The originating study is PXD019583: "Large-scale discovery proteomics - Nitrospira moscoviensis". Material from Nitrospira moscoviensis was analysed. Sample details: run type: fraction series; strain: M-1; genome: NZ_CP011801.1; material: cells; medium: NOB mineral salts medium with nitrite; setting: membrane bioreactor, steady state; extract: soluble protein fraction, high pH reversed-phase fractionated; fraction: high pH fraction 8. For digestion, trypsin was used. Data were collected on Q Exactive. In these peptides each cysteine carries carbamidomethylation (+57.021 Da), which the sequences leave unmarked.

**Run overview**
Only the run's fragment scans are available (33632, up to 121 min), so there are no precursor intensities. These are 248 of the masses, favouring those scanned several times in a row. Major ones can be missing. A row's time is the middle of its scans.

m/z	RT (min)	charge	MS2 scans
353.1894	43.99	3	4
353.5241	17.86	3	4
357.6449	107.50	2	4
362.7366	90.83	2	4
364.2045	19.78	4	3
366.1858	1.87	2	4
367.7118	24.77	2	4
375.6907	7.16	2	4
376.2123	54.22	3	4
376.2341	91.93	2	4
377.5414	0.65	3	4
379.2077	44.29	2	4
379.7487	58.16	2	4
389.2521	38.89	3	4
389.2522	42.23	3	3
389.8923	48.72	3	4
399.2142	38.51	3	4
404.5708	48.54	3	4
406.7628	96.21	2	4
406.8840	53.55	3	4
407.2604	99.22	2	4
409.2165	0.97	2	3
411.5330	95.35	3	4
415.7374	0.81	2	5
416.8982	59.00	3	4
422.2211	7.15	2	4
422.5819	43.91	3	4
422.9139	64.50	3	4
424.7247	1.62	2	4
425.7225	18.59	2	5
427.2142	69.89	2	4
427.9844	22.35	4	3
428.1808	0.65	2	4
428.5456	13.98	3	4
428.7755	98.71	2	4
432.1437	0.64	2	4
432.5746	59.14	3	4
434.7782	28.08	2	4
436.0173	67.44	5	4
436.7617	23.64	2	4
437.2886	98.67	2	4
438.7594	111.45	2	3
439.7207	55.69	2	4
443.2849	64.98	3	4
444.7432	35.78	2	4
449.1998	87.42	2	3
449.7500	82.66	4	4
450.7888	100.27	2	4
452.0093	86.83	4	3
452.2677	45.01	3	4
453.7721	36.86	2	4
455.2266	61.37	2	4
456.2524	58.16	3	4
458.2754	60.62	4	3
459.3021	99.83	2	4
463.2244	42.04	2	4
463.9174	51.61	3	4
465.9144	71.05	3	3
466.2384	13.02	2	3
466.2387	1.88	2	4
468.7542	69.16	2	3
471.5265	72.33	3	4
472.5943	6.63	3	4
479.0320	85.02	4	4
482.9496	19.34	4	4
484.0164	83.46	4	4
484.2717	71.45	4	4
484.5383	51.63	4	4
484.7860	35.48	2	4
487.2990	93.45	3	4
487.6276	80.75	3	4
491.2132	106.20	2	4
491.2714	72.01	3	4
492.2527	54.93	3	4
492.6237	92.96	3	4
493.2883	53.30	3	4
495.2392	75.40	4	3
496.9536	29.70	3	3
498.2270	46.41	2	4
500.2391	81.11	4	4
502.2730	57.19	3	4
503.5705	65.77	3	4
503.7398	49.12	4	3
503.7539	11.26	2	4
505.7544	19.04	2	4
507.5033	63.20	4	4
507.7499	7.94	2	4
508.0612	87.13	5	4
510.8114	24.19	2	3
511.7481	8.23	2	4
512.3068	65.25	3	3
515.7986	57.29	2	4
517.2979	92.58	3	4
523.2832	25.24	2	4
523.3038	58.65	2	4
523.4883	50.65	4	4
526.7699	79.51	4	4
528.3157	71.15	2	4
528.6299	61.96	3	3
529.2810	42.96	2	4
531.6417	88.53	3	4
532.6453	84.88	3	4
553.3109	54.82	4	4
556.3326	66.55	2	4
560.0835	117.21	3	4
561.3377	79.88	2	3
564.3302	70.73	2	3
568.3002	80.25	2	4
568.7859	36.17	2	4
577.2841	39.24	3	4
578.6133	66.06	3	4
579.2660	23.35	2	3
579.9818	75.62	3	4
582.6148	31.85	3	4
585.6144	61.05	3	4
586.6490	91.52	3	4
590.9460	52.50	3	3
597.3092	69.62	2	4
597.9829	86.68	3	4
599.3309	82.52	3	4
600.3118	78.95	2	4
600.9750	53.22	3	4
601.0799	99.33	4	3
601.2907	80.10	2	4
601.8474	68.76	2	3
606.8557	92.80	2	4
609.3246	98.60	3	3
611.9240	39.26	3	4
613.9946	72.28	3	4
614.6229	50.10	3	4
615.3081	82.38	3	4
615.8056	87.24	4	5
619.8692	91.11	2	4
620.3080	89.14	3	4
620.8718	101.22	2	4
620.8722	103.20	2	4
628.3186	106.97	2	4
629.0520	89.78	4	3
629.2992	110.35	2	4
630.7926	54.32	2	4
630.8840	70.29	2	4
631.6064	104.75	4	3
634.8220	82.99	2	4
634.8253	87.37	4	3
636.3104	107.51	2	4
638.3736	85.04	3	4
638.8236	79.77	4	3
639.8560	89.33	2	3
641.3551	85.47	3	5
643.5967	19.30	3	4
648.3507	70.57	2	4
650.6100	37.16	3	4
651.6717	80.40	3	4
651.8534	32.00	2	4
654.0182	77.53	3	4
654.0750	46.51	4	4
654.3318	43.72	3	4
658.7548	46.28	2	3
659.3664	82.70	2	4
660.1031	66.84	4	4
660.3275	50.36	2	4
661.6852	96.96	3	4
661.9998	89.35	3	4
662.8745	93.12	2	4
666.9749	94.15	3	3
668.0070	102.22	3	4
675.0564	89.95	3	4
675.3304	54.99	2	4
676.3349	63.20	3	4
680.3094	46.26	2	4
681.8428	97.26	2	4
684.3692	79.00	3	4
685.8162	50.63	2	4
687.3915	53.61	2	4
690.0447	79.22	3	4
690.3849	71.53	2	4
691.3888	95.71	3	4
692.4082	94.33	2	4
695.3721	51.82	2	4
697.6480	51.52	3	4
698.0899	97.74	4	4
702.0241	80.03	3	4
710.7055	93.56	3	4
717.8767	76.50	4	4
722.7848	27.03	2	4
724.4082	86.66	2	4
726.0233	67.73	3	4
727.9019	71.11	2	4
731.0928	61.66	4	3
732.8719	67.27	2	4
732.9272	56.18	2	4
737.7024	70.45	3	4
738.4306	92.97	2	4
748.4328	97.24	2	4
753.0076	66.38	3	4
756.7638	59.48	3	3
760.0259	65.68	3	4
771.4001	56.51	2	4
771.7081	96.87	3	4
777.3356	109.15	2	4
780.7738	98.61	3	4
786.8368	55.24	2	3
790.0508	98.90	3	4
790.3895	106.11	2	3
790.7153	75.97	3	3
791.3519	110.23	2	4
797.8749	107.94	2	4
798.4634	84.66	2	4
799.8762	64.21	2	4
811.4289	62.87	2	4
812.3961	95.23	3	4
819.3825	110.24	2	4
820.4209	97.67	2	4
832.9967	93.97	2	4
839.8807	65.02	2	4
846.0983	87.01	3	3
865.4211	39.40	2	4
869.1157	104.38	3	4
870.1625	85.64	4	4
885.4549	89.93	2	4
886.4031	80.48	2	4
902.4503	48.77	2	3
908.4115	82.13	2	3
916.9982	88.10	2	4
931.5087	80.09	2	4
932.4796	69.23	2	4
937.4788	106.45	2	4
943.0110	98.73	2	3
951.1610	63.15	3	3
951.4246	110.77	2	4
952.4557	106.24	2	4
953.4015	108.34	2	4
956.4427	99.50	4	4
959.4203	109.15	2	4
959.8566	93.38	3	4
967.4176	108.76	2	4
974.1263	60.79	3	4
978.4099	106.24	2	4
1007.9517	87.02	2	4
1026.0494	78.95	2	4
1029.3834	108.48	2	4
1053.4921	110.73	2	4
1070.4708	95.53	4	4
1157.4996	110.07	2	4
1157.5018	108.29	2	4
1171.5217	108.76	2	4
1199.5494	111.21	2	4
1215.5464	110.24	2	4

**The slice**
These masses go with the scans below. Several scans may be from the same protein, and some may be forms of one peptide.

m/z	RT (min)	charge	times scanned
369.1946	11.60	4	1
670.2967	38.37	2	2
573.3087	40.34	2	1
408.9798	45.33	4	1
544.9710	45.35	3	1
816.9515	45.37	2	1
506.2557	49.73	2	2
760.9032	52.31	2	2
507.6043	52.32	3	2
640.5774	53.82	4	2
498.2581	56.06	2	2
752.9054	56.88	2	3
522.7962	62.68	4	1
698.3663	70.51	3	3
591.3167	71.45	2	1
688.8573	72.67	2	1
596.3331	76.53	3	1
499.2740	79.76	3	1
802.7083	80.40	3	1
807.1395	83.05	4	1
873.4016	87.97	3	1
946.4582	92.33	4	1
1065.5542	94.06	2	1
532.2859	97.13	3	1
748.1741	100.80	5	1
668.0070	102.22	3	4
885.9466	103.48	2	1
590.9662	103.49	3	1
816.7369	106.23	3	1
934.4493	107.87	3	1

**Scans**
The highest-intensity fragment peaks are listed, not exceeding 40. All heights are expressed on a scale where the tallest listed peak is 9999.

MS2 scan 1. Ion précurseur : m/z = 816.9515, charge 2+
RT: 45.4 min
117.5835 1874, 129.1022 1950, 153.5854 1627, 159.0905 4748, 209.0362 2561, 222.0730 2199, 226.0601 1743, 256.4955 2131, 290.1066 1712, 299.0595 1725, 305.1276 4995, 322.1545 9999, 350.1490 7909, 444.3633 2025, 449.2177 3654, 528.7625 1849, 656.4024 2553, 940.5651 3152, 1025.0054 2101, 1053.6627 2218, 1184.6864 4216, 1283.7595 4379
Peaks accounted for:
656.40: y6
940.57: y8
1184.69: y10
1283.76: y11
350.15: b2
449.22: b3
129.10: y1-H2O
322.15: a2
159.09: immonium W
Peptide call: WYVMIQRPLGNKK - strong, 90%

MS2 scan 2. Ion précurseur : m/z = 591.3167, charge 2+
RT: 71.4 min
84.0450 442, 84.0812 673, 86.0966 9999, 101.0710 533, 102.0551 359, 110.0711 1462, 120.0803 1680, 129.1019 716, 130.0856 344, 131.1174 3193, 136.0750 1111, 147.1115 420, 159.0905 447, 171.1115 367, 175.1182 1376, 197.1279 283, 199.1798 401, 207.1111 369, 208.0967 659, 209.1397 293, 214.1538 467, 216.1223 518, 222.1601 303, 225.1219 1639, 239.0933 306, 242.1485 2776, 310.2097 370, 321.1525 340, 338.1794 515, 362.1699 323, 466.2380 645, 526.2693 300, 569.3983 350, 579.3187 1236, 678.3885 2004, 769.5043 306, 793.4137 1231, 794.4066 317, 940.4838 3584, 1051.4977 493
Peaks accounted for:
175.12: y1
338.18: y2
466.24: y3
579.32: y4
678.39: y5
793.41: y6
940.48: y7
242.15: b2
321.15: y2-NH3
225.12: b2-NH3
214.15: a2
362.17: internal FDV
84.05: immonium Q-NH3
86.10: immonium L/I
101.07: immonium Q
120.08: immonium F
136.08: immonium Y
Peptide call: LQFDVLQYR - very strong, 99%

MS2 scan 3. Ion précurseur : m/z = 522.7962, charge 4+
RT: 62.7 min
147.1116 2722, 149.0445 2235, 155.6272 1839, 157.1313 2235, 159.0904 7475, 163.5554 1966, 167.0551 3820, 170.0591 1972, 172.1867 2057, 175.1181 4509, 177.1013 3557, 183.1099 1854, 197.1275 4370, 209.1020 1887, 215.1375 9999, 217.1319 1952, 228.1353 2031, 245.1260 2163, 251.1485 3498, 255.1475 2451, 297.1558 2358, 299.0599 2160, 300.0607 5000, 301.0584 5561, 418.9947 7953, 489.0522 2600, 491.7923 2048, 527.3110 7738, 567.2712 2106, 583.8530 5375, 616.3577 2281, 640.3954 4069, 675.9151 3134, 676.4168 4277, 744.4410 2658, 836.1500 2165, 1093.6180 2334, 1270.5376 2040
Peaks accounted for:
175.12: y1
491.79: y9(2+)
527.31: y10(2+)
583.85: y11(2+)
640.40: y12(2+)
675.92: y13(2+)
744.44: y14(2+)
255.15: y2-NH3
215.14: a2
676.42: y13(2+)+i
Peptide call: ELPFNHAILATGSRPVIPR - strong, 90%

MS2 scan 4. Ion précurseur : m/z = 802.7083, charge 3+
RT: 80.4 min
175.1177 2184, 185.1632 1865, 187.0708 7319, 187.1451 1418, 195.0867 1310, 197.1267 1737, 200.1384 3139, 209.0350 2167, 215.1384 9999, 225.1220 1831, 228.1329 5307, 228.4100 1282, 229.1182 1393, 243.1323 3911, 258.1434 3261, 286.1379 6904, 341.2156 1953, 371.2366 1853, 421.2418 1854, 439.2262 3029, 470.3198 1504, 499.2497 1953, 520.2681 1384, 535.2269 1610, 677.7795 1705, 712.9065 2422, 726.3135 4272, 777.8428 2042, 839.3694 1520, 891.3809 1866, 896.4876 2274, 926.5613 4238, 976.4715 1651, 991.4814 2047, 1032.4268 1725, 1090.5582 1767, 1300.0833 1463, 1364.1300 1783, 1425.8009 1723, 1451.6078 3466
Peaks accounted for:
175.12: y1
439.23: y3
1032.43: y8
677.78: y11(2+)
1451.61: y12
726.31: y12(2+)
187.07: b2
286.14: b3
258.14: a3
341.22: internal INL
Peptide call: DAVINLLDTPGHQDFSEDTYR - strong, 90%

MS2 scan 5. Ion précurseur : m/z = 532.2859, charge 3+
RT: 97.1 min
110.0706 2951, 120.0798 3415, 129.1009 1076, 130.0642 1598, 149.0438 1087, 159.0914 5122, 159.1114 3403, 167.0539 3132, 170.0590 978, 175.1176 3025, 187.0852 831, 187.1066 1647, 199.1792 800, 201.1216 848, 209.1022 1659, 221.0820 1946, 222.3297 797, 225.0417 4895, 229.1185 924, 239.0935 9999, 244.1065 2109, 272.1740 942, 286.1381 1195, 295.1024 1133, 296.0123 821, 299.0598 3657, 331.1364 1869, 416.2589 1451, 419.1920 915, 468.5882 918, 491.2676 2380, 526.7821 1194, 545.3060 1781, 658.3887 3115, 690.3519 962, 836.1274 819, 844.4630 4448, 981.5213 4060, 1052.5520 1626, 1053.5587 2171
Peaks accounted for:
175.12: y1
416.26: y3
545.31: y4
658.39: y5
844.46: y6
981.52: y7
491.27: y7(2+)
1052.55: y8
526.78: y8(2+)
187.11: b2
159.11: a2
209.10: internal AH
244.11: internal GW
331.14: internal SGW
110.07: immonium H
159.09: immonium W
Peptide call: VSGWLAHWLEQLR - very strong, 99%

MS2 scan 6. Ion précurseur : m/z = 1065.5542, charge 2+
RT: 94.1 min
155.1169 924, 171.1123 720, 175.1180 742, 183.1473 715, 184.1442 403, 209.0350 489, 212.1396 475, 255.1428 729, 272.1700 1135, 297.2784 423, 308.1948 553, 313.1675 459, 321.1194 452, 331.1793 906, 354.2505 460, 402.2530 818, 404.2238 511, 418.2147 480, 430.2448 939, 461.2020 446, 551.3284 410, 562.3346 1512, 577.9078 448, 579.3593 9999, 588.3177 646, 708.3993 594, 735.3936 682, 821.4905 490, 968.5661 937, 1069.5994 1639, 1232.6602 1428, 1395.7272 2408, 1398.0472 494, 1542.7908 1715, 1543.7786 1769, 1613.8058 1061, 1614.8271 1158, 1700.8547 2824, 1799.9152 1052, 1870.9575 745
Peaks accounted for:
175.12: y1
272.17: y2
579.36: y5
708.40: y6
821.49: y7
968.57: y8
1069.60: y9
1232.66: y10
1395.73: y11
1542.79: y12
1613.81: y13
1700.85: y14
1799.92: y15
1870.96: y16
331.18: b3
430.24: b4
588.32: b6
735.39: b7
255.14: y2-NH3
562.33: y5-NH3
313.17: b3-H2O
402.25: a4
171.11: internal AV
308.19: internal PPI
Peptide call: KMAVSAFYYTFLEPPIPR - very strong, 99%

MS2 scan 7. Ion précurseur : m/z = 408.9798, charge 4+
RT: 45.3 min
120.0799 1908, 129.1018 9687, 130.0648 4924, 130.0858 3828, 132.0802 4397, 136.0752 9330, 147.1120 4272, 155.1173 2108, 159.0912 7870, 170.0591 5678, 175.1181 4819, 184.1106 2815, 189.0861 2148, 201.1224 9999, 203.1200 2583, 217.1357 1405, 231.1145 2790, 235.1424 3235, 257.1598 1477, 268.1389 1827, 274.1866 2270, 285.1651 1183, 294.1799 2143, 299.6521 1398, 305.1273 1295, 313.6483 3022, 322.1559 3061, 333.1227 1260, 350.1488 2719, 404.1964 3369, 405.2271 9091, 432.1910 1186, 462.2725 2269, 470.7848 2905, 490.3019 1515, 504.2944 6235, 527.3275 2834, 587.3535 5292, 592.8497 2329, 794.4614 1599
Peaks accounted for:
147.11: y1
470.78: y8(2+)
527.33: y9(2+)
592.85: y10(2+)
350.15: b2
129.10: y1-H2O
130.09: y1-NH3
462.27: y8-NH3(2+)
322.16: a2
136.08: immonium Y
159.09: immonium W
Peptide call: WYVMIQRPLGNKK - strong, 90%

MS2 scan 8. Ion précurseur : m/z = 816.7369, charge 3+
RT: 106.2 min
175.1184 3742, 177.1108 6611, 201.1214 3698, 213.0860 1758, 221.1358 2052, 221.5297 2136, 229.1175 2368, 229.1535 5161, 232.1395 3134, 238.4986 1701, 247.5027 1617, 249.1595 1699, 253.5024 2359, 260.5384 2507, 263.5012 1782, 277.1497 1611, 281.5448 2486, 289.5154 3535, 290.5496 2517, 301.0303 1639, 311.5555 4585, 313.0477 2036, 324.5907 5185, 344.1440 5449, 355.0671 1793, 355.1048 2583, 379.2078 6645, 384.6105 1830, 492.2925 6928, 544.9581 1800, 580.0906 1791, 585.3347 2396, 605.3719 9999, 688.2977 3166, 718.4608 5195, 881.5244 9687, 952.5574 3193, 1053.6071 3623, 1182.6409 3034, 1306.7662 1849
Peaks accounted for:
175.12: y1
232.14: y2
379.21: y3
492.29: y4
605.37: y5
718.46: y6
881.52: y7
952.56: y8
1053.61: y9
1182.64: y10
229.12: b2
344.14: b3
688.30: b6
201.12: a2
Peptide call: VEDLCAQSSYLETAYLLLFGR - very strong, 99%

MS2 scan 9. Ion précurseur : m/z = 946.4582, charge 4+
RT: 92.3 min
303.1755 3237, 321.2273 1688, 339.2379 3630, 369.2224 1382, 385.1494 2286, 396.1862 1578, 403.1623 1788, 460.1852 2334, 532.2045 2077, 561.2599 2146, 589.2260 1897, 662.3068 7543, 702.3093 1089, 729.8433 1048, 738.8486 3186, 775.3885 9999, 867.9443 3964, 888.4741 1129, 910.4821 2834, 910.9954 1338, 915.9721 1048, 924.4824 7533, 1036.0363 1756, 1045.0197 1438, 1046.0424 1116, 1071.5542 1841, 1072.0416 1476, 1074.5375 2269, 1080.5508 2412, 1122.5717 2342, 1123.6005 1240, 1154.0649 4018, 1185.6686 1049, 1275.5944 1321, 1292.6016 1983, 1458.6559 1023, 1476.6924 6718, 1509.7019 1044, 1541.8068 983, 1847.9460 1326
Peaks accounted for:
303.18: y2
561.26: y4
662.31: y5
775.39: y6
888.47: y7
1074.54: y9
1292.60: y10
1476.69: y12
738.85: y12(2+)
339.24: b3
867.94: b16(2+)
1847.95: b17
924.48: b17(2+)
1080.55: b21(2+)
1154.06: b22(2+)
729.84: y12-H2O(2+)
321.23: b3-H2O
915.97: b17-NH3(2+)
1036.04: b20-H2O(2+)
1071.55: b21-H2O(2+)
1072.04: b21-NH3(2+)
385.15: internal PSW[Dioxidation]-H2O
403.16: internal PSW[Dioxidation]
460.19: internal PGSAM[Oxidation]
532.20: internal PSW[Dioxidation]E
589.23: internal PSW[Dioxidation]EG
702.31: internal PSW[Dioxidation]EGI
Peptide call: KPIPGQNDLFETVTHGLPGSAM[Oxidation]PSW[Dioxidation]EGILTEEQR - weak, 40%; else none of these - weak, 60%

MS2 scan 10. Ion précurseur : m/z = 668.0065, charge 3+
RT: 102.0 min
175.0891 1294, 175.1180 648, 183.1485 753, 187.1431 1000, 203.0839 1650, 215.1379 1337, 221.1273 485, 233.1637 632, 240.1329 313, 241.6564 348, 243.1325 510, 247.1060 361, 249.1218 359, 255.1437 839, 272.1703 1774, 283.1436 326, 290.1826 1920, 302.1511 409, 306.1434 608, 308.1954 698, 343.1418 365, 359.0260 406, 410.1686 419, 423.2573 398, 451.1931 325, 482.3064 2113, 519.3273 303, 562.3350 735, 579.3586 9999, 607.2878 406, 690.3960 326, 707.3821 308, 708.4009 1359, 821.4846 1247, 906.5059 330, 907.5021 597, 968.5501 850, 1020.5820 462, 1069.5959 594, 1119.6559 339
Compared with scan 6, the neutral mass is about 128.10 Da lighter. The peaks in common include scan 6's y1, y2, y5, y6, y7, y8 and y9. Shifted by that mass: scan 6's b3 to 203.08 (b2 here), b4 to 302.15 (b3 here), b7 to 607.29 (b6 here).
Peaks accounted for:
175.12: y1
272.17: y2
482.31: y4
241.66: y4(2+)
579.36: y5
290.18: y5(2+)
708.40: y6
821.48: y7
968.55: y8
1069.60: y9
203.08: b2
302.15: b3
607.29: b6
255.14: y2-NH3
562.34: y5-NH3
690.40: y6-H2O
175.09: a2
215.14: internal LE-CO
221.13: internal TF-CO
243.13: internal LE
249.12: internal TF
306.14: internal SAF
308.20: internal PPI
Peptide call: MAVSAFYYTFLEPPIPR - very strong, 99%

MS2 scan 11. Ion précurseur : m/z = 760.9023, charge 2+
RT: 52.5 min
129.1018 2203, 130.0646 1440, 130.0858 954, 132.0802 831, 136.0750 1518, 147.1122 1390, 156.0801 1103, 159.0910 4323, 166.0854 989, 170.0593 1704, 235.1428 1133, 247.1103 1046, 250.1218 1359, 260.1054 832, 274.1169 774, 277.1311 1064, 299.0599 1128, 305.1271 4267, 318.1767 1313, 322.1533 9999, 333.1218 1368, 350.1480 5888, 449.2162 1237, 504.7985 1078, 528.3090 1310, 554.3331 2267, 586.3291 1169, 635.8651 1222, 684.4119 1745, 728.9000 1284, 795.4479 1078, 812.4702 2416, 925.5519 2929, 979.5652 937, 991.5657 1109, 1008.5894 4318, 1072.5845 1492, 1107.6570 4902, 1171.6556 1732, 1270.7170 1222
Against scan 1, the neutral mass is about 112.10 Da lighter. Shared peaks include that scan's b2 and b3. Shifted by that mass: scan 1's y10 to 1072.58 (y9 here), y11 to 1171.66 (y10 here).
Peaks accounted for:
147.11: y1
318.18: y3
528.31: y5
684.41: y6
812.47: y7
925.55: y8
1072.58: y9
1171.66: y10
586.33: y10(2+)
350.15: b2
449.22: b3
129.10: y1-H2O
130.09: y1-NH3
795.45: y7-NH3
1008.59: y9-CH4SO
1107.66: y10-CH4SO
554.33: y10-CH4SO(2+)
1270.72: y11-CH4SO
322.15: a2
728.90: prec-CH4SO(2+)
247.11: internal VM[Oxidation]
136.08: immonium Y
159.09: immonium W
Peptide call: WYVM[Oxidation]IQRPLGNK - very strong, 99%

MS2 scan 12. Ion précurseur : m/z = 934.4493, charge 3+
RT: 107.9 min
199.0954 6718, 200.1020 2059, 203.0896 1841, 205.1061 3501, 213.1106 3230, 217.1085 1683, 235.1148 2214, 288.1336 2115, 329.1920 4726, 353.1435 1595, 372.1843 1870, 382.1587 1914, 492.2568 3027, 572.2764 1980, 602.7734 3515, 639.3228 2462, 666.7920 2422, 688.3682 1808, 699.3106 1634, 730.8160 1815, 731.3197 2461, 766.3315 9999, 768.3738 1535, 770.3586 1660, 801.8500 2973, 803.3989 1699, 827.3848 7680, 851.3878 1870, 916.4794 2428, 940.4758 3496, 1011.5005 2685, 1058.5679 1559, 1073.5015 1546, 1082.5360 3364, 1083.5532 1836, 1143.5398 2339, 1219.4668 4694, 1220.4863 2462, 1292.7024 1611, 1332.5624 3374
Peaks accounted for:
329.19: y3
492.26: y4
639.32: y5
770.36: y6
827.38: y7
940.48: y8
1011.50: y9
1082.54: y10
1219.47: b11-NH3
1332.56: b12-NH3
666.79: b12-NH3(2+)
730.82: b13-NH3(2+)
766.33: b14-NH3(2+)
801.85: b15-NH3(2+)
851.39: b16-NH3(2+)
200.10: internal QA
731.32: b13-NH3(2+)+i
Peptide call: CLPEQGHPMDALQAAVAALGMFYPGR via the M+1 peak - strong, 90%

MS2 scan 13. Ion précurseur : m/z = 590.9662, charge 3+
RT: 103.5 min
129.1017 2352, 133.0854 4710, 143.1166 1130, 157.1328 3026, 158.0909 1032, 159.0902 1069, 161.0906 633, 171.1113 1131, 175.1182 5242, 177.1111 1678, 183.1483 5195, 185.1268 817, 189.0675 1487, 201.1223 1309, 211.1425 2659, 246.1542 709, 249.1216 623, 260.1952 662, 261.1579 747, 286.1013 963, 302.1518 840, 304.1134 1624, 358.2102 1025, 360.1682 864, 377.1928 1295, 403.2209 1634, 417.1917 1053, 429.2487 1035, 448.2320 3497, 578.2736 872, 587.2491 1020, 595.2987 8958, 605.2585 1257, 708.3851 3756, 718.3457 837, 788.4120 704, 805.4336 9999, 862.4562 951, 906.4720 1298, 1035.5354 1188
Peaks accounted for:
175.12: y1
246.15: y2
377.19: y3
448.23: y4
595.30: y5
708.39: y6
805.43: y7
403.22: y7(2+)
906.47: y8
189.07: b2
302.15: b3
605.26: b6
718.35: b7
158.09: y1-NH3
360.17: y3-NH3
578.27: y5-NH3
788.41: y7-NH3
1035.54: y9-H2O
587.25: b6-H2O
143.12: internal GI-CO
171.11: internal GI
183.15: internal PL-CO
201.12: internal IS
211.14: internal PL
249.12: internal FT
261.16: internal LF
286.10: internal STD-H2O
304.11: internal STD
358.21: internal PLF
429.25: internal PLFA
Peptide call: MGISTDLFTPLFAMAR - very strong, 99%

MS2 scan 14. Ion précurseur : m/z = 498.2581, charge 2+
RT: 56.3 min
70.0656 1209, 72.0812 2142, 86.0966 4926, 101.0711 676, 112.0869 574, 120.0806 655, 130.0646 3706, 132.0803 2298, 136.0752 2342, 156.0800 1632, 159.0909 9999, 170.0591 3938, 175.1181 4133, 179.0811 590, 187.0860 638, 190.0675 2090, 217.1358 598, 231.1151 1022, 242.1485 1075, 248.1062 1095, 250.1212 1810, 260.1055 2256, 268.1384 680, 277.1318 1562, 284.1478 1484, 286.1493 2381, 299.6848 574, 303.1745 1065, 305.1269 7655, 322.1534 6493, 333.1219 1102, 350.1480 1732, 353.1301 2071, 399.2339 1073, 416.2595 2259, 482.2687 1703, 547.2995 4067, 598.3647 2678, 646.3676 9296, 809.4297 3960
Compared with scan 1, this peptide measures about 637.39 Da lighter. Recurring here: that scan's b2. Shifted by that mass: scan 1's y8 to 303.17 (y2 here), y10 to 547.30 (y4 here), y11 to 646.37 (y5 here).
Peaks accounted for:
175.12: y1
303.17: y2
416.26: y3
547.30: y4
646.37: y5
809.43: y6
350.15: b2
286.15: y2-NH3
399.23: y3-NH3
322.15: a2
231.12: internal VM
242.15: internal IQ
72.08: immonium V
86.10: immonium L/I
101.07: immonium Q
112.09: immonium R-NH3
136.08: immonium Y
159.09: immonium W
Peptide call: WYVMIQR - very strong, 99%

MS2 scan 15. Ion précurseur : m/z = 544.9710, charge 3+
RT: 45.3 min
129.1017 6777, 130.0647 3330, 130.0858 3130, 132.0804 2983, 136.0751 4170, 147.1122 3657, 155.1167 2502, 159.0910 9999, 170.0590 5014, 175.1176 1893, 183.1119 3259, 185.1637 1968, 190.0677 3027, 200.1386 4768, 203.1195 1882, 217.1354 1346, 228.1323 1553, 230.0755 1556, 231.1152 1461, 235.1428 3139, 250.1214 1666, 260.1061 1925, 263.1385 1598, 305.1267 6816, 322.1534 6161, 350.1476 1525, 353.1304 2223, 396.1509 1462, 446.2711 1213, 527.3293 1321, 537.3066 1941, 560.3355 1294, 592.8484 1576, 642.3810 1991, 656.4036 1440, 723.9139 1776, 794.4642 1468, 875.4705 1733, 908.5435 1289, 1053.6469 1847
The same neutral mass as scan 7, in a different charge state and at about the same time. Recurring here: that scan's b2, y1, y9(2+) and y10(2+).
Peaks accounted for:
147.11: y1
446.27: y4
656.40: y6
1053.65: y9
527.33: y9(2+)
592.85: y10(2+)
642.38: y11(2+)
723.91: y12(2+)
350.15: b2
129.10: y1-H2O
130.09: y1-NH3
322.15: a2
136.08: immonium Y
159.09: immonium W
Peptide call: WYVMIQRPLGNKK - very strong, 99%

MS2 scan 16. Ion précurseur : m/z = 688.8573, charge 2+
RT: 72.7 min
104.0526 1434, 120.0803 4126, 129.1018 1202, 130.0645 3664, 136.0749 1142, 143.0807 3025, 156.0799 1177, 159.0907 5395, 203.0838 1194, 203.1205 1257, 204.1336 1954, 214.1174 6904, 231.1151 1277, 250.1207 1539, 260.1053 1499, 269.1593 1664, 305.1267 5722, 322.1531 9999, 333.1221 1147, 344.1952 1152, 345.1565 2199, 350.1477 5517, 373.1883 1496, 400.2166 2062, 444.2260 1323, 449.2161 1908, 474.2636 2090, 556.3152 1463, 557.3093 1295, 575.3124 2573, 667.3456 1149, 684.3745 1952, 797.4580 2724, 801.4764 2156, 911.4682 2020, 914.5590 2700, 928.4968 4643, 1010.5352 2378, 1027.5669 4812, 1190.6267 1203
Compared with scan 1, this peptide measures about 256.19 Da lighter. The peaks in common include scan 1's b2 and b3. Shifted by that mass: scan 1's y6 to 400.22 (y4 here), y8 to 684.37 (y6 here), y10 to 928.50 (y8 here), y11 to 1027.57 (y9 here).
Peaks accounted for:
400.22: y4
556.32: y5
684.37: y6
797.46: y7
928.50: y8
1027.57: y9
1190.63: y10
350.15: b2
449.22: b3
667.35: y6-NH3
911.47: y8-NH3
1010.54: y9-NH3
322.15: a2
203.12: internal VM-CO
231.12: internal VM
344.20: internal VMI
373.19: internal MIQ
104.05: immonium M
136.07: immonium Y
159.09: immonium W
Peptide call: WYVMIQRPLGN - very strong, 99%

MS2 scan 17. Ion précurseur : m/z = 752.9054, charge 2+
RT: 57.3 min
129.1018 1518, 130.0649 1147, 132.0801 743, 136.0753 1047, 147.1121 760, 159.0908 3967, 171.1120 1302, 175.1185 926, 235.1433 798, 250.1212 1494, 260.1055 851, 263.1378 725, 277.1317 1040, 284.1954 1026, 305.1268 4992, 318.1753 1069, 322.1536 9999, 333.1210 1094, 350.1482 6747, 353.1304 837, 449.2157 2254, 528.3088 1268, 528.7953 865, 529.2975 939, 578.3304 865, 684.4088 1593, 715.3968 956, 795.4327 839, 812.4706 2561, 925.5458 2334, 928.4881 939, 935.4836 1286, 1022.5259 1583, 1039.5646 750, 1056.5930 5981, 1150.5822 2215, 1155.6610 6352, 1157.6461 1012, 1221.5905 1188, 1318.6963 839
Compared with scan 11, this peptide measures about 15.99 Da lighter. Shared peaks include scan 11's b2, b3, y1, y3, y5, y6, y7 and y8. Moved by the same mass, divided by the ion's charge: scan 11's y9 to 1056.59, y10 to 1155.66, y10(2+) to 578.33.
Peaks accounted for:
147.11: y1
318.18: y3
528.31: y5
684.41: y6
812.47: y7
925.55: y8
1056.59: y9
528.80: y9(2+)
1155.66: y10
578.33: y10(2+)
350.15: b2
449.22: b3
129.10: y1-H2O
1039.56: y9-NH3
322.15: a2
171.11: internal LG
235.14: internal YV-CO
263.14: internal YV
136.08: immonium Y
159.09: immonium W
529.30: y9(2+)+i
Peptide call: WYVMIQRPLGNK - very strong, 99%

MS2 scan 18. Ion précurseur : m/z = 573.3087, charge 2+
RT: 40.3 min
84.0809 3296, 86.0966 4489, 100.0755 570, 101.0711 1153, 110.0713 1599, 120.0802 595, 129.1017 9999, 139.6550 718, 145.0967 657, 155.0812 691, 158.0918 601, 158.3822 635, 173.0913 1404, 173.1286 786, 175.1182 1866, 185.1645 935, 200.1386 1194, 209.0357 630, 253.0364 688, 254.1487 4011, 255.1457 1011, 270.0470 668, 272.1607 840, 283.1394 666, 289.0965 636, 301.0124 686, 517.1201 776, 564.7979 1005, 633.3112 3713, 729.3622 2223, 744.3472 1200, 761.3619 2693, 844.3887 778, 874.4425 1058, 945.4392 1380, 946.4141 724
Peaks accounted for:
175.12: y1
633.31: y5
761.36: y6
874.44: y7
173.09: b2
272.16: b3
158.09: y1-NH3
744.35: y6-NH3
155.08: b2-H2O
254.15: b3-H2O
145.10: a2
564.80: prec-NH3(2+)
289.10: internal CQ
86.10: immonium L/I
101.07: immonium Q
Peptide call: ATVLQGLCQR - very strong, 99%

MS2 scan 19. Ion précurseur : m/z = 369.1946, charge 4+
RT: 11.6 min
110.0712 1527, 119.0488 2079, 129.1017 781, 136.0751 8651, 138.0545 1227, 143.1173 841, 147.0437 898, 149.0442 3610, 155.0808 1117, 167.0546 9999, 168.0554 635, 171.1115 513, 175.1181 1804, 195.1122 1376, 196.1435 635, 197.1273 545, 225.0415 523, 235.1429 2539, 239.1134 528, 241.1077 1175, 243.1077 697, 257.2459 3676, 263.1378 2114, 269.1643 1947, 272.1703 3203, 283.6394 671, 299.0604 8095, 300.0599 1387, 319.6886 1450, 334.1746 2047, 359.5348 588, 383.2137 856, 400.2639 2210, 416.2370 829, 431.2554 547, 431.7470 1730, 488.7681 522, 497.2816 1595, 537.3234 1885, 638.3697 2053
Peaks accounted for:
175.12: y1
272.17: y2
400.26: y3
537.32: y4
269.16: y4(2+)
638.37: y5
319.69: y5(2+)
497.28: y9(2+)
263.14: b2
334.17: b3
431.26: y7-H2O(2+)
431.75: y7-NH3(2+)
488.77: y9-NH3(2+)
235.14: a2
143.12: internal VA-CO
171.11: internal VA
239.11: internal TH
243.11: internal GGQ
110.07: immonium H
136.08: immonium Y
Peptide call: YVAM[Oxidation]GGQITHKPR - very strong, 99%

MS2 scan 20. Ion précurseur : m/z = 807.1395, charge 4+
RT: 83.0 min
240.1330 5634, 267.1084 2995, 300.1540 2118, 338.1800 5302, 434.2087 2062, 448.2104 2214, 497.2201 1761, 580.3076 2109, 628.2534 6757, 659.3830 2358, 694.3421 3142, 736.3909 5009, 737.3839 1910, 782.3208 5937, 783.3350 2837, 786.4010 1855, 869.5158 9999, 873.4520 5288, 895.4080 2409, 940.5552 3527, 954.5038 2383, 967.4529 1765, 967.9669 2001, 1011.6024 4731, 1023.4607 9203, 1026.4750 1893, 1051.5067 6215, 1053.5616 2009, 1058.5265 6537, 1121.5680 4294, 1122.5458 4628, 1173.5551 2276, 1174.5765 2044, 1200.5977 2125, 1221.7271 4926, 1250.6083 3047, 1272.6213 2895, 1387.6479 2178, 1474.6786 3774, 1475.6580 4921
Peaks accounted for:
338.18: y2
580.31: y4
736.39: y6
873.45: y7
1058.53: y9
1173.56: y10
1272.62: y11
1387.65: y12
694.34: y12(2+)
1474.68: y13
967.45: y18(2+)
1051.51: y20(2+)
497.22: b4
628.25: b5
782.32: b7
895.41: b8
448.21: b8(2+)
1023.46: b10
1122.55: b11
240.13: internal PAA
Peptide call: PHDFMPGLAGVPAATSSISDVDGQHGVLEYR via the M+2 peak - very strong, 99%

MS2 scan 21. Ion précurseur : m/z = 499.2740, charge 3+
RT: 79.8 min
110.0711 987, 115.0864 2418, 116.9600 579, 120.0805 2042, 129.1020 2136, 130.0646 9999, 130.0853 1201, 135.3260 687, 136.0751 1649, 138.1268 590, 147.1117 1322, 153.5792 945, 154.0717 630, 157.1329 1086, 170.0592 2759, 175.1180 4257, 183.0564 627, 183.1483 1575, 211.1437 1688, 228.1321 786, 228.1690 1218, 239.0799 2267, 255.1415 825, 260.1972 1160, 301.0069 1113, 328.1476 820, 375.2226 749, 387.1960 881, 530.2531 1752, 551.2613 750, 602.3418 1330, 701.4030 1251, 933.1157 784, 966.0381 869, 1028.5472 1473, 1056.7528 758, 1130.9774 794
Peaks accounted for:
147.11: y1
260.20: y2
375.22: y3
602.34: y5
701.40: y6
1028.55: y9
211.14: b2
129.10: y1-H2O
130.09: y1-NH3
183.15: a2
Peptide call: LPWAPTEVNIDIK - very strong, 99%

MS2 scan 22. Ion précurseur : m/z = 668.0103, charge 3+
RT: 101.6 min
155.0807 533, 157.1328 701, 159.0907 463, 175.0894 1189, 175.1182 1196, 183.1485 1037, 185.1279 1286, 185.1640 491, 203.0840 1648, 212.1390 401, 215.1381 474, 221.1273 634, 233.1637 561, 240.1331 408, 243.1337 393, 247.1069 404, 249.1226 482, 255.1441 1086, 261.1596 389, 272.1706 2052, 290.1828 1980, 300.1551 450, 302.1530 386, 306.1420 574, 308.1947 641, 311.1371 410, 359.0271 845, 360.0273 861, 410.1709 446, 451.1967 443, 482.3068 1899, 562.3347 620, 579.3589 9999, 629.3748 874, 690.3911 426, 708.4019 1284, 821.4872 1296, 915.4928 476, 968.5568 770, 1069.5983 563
The same precursor as scan 10 and at about the same time. The peaks in common include that scan's y2, y4, y5, y5(2+), y6, y7, y8 and y9.
Peaks accounted for:
175.12: y1
272.17: y2
482.31: y4
579.36: y5
290.18: y5(2+)
708.40: y6
821.49: y7
968.56: y8
1069.60: y9
203.08: b2
302.15: b3
255.14: y2-NH3
562.33: y5-NH3
690.39: y6-H2O
175.09: a2
215.14: internal LE-CO
221.13: internal TF-CO
233.16: internal FL-CO
243.13: internal LE
249.12: internal TF
261.16: internal FL
306.14: internal SAF
308.19: internal PPI
311.14: internal FY
Peptide call: MAVSAFYYTFLEPPIPR - strong, 90%

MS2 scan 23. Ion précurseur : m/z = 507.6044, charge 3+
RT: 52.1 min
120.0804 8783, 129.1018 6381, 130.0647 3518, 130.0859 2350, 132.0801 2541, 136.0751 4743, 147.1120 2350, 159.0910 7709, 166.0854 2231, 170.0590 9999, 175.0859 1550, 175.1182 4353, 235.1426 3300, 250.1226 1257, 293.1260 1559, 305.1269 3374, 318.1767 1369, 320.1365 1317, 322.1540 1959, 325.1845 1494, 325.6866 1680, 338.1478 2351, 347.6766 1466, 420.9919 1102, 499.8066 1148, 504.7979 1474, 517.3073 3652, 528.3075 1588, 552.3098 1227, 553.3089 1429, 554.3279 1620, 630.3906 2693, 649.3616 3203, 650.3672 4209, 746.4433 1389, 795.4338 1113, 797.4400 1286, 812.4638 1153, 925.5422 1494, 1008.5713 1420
The same neutral mass as scan 11, in a different charge state and at about the same time. Recurring here: that scan's y1, y3, y5, y7 and y8.
Peaks accounted for:
147.11: y1
318.18: y3
528.31: y5
812.46: y7
925.54: y8
129.10: y1-H2O
130.09: y1-NH3
795.43: y7-NH3
322.15: a2
136.08: immonium Y
159.09: immonium W
Peptide call: WYVM[Oxidation]IQRPLGNK - strong, 90%

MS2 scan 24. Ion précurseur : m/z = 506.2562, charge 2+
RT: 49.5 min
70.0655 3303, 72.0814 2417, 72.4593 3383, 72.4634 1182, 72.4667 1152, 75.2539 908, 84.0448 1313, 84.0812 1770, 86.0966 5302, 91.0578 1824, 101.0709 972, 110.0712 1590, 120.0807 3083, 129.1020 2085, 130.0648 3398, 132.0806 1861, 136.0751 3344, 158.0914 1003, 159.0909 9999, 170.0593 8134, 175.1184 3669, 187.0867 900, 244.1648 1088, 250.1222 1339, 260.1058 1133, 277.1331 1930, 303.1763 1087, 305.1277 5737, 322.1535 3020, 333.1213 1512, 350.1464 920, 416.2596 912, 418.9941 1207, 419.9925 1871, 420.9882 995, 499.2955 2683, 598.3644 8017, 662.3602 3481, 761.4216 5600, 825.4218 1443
Compared with scan 14, the neutral mass is about 16.00 Da heavier. Recurring here: scan 14's b2, y1, y2 and y3. Shifted by that mass: that scan's y5 to 662.36, y6 to 825.42.
Peaks accounted for:
175.12: y1
303.18: y2
416.26: y3
662.36: y5
825.42: y6
350.15: b2
158.09: y1-NH3
499.30: y4-CH4SO
598.36: y5-CH4SO
761.42: y6-CH4SO
322.15: a2
72.08: immonium V
84.04: immonium Q-NH3
86.10: immonium L/I
101.07: immonium Q
136.08: immonium Y
159.09: immonium W
Peptide call: WYVM[Oxidation]IQR - strong, 90%

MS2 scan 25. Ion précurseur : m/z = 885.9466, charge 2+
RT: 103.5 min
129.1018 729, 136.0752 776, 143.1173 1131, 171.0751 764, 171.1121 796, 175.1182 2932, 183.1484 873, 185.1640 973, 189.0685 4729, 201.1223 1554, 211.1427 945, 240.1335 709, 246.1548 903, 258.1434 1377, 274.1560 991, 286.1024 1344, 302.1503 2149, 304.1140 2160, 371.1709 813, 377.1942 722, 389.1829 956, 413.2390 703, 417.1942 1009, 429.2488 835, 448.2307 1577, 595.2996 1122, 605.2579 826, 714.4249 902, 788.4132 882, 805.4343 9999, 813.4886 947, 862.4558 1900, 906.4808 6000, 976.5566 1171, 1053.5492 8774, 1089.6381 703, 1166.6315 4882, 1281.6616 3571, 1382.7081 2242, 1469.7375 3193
The same neutral mass as scan 13, at another charge and at about the same time. Recurring here: that scan's b6, y1, y2, y3, y4, y5, y7 and y8.
Peaks accounted for:
175.12: y1
246.15: y2
377.19: y3
448.23: y4
595.30: y5
805.43: y7
906.48: y8
1053.55: y9
1166.63: y10
1281.66: y11
1382.71: y12
1469.74: y13
189.07: b2
302.15: b3
389.18: b4
605.26: b6
788.41: y7-NH3
371.17: b4-H2O
274.16: a3
143.12: internal GI-CO
171.11: internal GI
183.15: internal PL-CO
201.12: internal IS
211.14: internal PL
240.13: internal GIS-H2O
258.14: internal GIS
286.10: internal STD-H2O
304.11: internal STD
417.19: internal ISTD
429.25: internal PLFA
Peptide call: MGISTDLFTPLFAMAR - very strong, 99%

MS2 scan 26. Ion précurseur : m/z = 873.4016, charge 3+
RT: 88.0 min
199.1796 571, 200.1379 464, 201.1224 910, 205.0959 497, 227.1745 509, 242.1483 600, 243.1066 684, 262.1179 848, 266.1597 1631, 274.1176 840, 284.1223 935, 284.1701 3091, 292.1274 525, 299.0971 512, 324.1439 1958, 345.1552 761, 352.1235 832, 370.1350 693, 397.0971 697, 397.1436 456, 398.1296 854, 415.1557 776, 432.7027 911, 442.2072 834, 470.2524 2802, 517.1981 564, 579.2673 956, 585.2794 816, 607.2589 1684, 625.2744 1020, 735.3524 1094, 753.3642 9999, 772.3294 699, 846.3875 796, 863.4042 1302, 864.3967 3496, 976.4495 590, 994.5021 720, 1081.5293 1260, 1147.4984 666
Peaks accounted for:
284.17: y2
470.25: y3
585.28: y4
753.36: y6
994.50: y8
1081.53: y9
415.16: b5
1147.50: b11
266.16: y2-H2O
735.35: y6-H2O
863.40: y7-H2O
864.40: y7-NH3
432.70: y7-NH3(2+)
397.14: b5-H2O
398.13: b5-NH3
772.33: b8-NH3
201.12: internal SI
205.10: internal GF
242.15: internal IQ
243.11: internal GNA
262.12: internal FN
274.12: internal GFS-H2O
284.12: internal PAD
292.13: internal GFS
324.14: internal WH
607.26: internal PADWH
Peptide call: GDGNAFNLKDDWGFSIQPADWHK - strong, 90%

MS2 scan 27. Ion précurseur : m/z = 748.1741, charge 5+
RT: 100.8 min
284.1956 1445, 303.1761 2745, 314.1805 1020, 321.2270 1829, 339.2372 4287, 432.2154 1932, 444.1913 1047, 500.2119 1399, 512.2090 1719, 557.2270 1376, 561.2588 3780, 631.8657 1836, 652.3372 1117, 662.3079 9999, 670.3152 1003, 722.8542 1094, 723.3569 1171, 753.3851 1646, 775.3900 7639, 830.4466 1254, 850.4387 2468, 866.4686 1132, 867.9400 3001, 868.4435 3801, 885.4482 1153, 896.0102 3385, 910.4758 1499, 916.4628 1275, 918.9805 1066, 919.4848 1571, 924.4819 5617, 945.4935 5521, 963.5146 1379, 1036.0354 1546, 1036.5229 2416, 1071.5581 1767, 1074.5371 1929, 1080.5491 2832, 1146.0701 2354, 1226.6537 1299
Peaks accounted for:
303.18: y2
432.22: y3
561.26: y4
662.31: y5
775.39: y6
945.49: y8
1074.54: y9
722.85: y12(2+)
339.24: b3
850.44: b8
963.51: b9
867.94: b16(2+)
924.48: b17(2+)
1080.55: b21(2+)
1146.07: b22(2+)
321.23: b3-H2O
1036.04: b20-H2O(2+)
1036.52: b20-NH3(2+)
284.20: internal GIL
444.19: internal PGSAM
500.21: internal PSWE
512.21: internal PGQND
670.32: internal PSWEGI
723.36: y12(2+)+i
868.44: b16(2+)+i
Peptide call: KPIPGQNDLFETVTHGLPGSAMPSWEGILTEEQR via the M+2 peak - strong, 90%

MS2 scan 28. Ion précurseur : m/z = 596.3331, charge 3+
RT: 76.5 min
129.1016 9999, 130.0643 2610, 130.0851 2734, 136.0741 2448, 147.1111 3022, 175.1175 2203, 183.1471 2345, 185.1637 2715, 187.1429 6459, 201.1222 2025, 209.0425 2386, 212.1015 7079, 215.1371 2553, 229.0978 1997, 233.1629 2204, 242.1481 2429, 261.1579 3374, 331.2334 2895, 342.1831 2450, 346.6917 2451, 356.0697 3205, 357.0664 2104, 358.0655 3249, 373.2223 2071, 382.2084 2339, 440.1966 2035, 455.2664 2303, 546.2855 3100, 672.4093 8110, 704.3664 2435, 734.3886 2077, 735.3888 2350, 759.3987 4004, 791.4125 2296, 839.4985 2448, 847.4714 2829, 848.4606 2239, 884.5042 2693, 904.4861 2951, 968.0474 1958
Peaks accounted for:
147.11: y1
331.23: y3
672.41: y6
904.49: b8
129.10: y1-H2O
130.09: y1-NH3
201.12: y2-NH3
183.15: a2
Peptide call: IPFKEFAAPNPMLLAK - strong, 90%

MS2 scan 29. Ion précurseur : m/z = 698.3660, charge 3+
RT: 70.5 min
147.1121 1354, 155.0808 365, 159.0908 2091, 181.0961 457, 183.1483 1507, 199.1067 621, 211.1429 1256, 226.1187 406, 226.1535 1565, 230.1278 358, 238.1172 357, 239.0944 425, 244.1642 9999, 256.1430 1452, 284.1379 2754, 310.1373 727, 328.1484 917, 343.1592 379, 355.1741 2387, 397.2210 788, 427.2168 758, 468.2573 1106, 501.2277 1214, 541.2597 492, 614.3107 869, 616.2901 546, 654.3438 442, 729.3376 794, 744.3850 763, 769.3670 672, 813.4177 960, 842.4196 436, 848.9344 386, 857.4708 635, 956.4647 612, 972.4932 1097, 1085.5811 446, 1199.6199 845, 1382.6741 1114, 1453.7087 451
Relative to scan 21, this peptide measures about 597.28 Da heavier. The peaks in common include scan 21's b2 and y1. Shifted by that mass: that scan's y2 to 857.47 (y7 here), y3 to 972.49 (y8 here), y5 to 1199.62 (y10 here).
Peaks accounted for:
147.11: y1
244.16: y2
616.29: y5
744.39: y6
857.47: y7
972.49: y8
1085.58: y9
1199.62: y10
813.42: y14(2+)
848.93: y15(2+)
211.14: b2
397.22: b3
468.26: b4
226.15: y2-H2O
183.15: a2
181.10: internal PT-H2O
199.11: internal PT
256.14: internal PW-CO
284.14: internal PW
310.14: internal PTE-H2O
328.15: internal PTE
343.16: internal EVN
355.17: internal PWA
427.22: internal PTEV
501.23: internal KEQD
541.26: internal PTEVN
654.34: internal PTEVNI
159.09: immonium W
Peptide call: LPWAPTEVNIDIKEQDPK - very strong, 99%

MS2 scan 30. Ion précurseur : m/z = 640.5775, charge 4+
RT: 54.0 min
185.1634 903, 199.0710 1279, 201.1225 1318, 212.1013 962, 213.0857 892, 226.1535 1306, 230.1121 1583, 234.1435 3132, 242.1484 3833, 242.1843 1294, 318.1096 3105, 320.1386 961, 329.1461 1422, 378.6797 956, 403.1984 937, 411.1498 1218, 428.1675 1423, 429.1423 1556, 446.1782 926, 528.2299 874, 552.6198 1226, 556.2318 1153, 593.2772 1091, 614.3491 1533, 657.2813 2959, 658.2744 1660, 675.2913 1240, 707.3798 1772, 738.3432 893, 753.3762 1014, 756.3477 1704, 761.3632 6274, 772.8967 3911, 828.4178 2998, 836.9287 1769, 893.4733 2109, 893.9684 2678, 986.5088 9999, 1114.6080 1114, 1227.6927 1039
Peaks accounted for:
234.14: y2
593.28: y5
761.36: y7
986.51: y9
1114.61: y10
1227.69: y11
614.35: y11(2+)
707.38: y13(2+)
772.90: y14(2+)
836.93: y15(2+)
893.47: y16(2+)
675.29: b6
828.42: y15-NH3(2+)
199.07: b2-NH3
556.23: b5-H2O
657.28: b6-H2O
756.35: b7-H2O
201.12: internal TV
212.10: internal TQ-H2O
226.15: internal KP
230.11: internal TQ
242.15: internal LQ
242.18: internal LK
318.11: internal MAD
528.23: internal PATEE
893.97: y16(2+)+i
Peptide call: QSETQTVLQMADLKPKPATEESK - very strong, 99%

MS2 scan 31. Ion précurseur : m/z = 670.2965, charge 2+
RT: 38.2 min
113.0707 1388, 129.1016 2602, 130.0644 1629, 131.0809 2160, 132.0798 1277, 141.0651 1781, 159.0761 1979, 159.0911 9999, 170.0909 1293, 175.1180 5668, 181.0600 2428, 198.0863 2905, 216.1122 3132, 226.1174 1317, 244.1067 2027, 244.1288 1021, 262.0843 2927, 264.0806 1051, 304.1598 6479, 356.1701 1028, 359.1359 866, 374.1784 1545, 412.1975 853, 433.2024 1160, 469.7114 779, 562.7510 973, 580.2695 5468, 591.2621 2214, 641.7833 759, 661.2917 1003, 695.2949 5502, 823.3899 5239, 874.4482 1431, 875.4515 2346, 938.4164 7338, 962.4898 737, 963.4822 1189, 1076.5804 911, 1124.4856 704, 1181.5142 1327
Peaks accounted for:
175.12: y1
304.16: y2
433.20: y3
580.27: y4
695.29: y5
823.39: y6
412.20: y6(2+)
938.42: y7
469.71: y7(2+)
1124.49: y8
562.75: y8(2+)
1181.51: y9
591.26: y9(2+)
641.78: y10(2+)
159.08: b2
141.07: b2-H2O
198.09: b3-H2O
131.08: a2
661.29: prec-H2O(2+)
216.11: internal GW-CO
244.11: internal GW
244.13: internal DK
359.14: internal GWD
159.09: immonium W
Peptide call: GTGWDKDFEER - very strong, 99%

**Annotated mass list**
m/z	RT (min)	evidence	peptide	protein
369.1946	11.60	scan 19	YVAM[Oxidation]GGQITHKPR	Putative Nitrite oxidoreductase, cytochrome c containing membrane subunit (A0A0K2GHE3)
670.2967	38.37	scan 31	GTGWDKDFEER	Putative Nitrite oxidoreductase, cytochrome c containing membrane subunit (A0A0K2GHE3)
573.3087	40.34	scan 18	ATVLQGLCQR	gltA
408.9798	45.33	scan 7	WYVMIQRPLGNKK	Putative Nitrite oxidoreductase, cytochrome c containing membrane subunit (A0A0K2GHE3)
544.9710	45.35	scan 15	WYVMIQRPLGNKK	Putative Nitrite oxidoreductase, cytochrome c containing membrane subunit (A0A0K2GHE3)
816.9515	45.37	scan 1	WYVMIQRPLGNKK	Putative Nitrite oxidoreductase, cytochrome c containing membrane subunit (A0A0K2GHE3)
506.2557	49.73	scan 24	WYVM[Oxidation]IQR	Putative Nitrite oxidoreductase, cytochrome c containing membrane subunit (A0A0K2GHE3)
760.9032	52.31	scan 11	WYVM[Oxidation]IQRPLGNK	Putative Nitrite oxidoreductase, cytochrome c containing membrane subunit (A0A0K2GHE3)
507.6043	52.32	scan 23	WYVM[Oxidation]IQRPLGNK	Putative Nitrite oxidoreductase, cytochrome c containing membrane subunit (A0A0K2GHE3)
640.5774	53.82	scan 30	QSETQTVLQMADLKPKPATEESK	Putative Nitrite oxidoreductase, cytochrome c containing membrane subunit (A0A0K2GHE3)
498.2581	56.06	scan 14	WYVMIQR	Putative Nitrite oxidoreductase, cytochrome c containing membrane subunit (A0A0K2GHE3)
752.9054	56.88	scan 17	WYVMIQRPLGNK	Putative Nitrite oxidoreductase, cytochrome c containing membrane subunit (A0A0K2GHE3)
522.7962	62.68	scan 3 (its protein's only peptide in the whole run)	ELPFNHAILATGSRPVIPR	lpd (rests on one peptide)
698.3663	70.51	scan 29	LPWAPTEVNIDIKEQDPK	Putative Nitrite oxidoreductase, cytochrome c containing membrane subunit (A0A0K2GHE3)
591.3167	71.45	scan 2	LQFDVLQYR	prfC
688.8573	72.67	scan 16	WYVMIQRPLGN	Putative Nitrite oxidoreductase, cytochrome c containing membrane subunit (A0A0K2GHE3)
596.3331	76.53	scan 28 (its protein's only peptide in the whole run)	IPFKEFAAPNPMLLAK	Uncharacterized protein (A0A0K2G840) (rests on one peptide)
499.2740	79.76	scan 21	LPWAPTEVNIDIK	Putative Nitrite oxidoreductase, cytochrome c containing membrane subunit (A0A0K2GHE3)
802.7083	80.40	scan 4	DAVINLLDTPGHQDFSEDTYR	prfC
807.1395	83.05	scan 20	PHDFMPGLAGVPAATSSISDVDGQHGVLEYR via the M+2 peak	gltA
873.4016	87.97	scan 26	GDGNAFNLKDDWGFSIQPADWHK	Putative Nitrite oxidoreductase, cytochrome c containing membrane subunit (A0A0K2GHE3)
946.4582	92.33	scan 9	KPIPGQNDLFETVTHGLPGSAM[Oxidation]PSW[Dioxidation]EGILTEEQR (only a guess)	Putative Nitrite oxidoreductase, cytochrome c containing membrane subunit (A0A0K2GHE3), if the peptide is right
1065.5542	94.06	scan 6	KMAVSAFYYTFLEPPIPR	Putative Nitrite oxidoreductase, cytochrome c containing membrane subunit (A0A0K2GHE3)
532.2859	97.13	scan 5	VSGWLAHWLEQLR	gltA
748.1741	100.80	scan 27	KPIPGQNDLFETVTHGLPGSAMPSWEGILTEEQR via the M+2 peak	Putative Nitrite oxidoreductase, cytochrome c containing membrane subunit (A0A0K2GHE3)
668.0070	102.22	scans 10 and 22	MAVSAFYYTFLEPPIPR	Putative Nitrite oxidoreductase, cytochrome c containing membrane subunit (A0A0K2GHE3)
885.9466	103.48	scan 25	MGISTDLFTPLFAMAR	gltA
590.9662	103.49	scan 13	MGISTDLFTPLFAMAR	gltA
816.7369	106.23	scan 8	VEDLCAQSSYLETAYLLLFGR	gltA
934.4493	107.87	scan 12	CLPEQGHPMDALQAAVAALGMFYPGR via the M+1 peak	gltA

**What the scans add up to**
- Scans 1, 6, 7, 10, 11, 14, 15, 16, 17, 19, 21, 22, 23, 24, 26, 27, 29, 30 and 31: 13 peptides of Putative Nitrite oxidoreductase, cytochrome c containing membrane subunit (NITMOv2_3640, A0A0K2GHE3). These scans cover residues 112-145, 166-188, 210-232, 334-346, 384-401, 467-477, 496-508 and 541-558 of its 591 residues. Scan 9 may belong here too.
- Scans 2 and 4: 2 peptides of Peptide chain release factor 3 (prfC, A0A0K2GBV2). These scans cover residues 94-114 and 463-471 of its 542 residues.
- Scans 5, 8, 12, 13, 18, 20 and 25: 6 peptides of Citrate synthase (gltA, A0A0K2GD35). These scans cover residues 2-32, 36-56, 86-111, 270-279 and 324-352 of its 377 residues.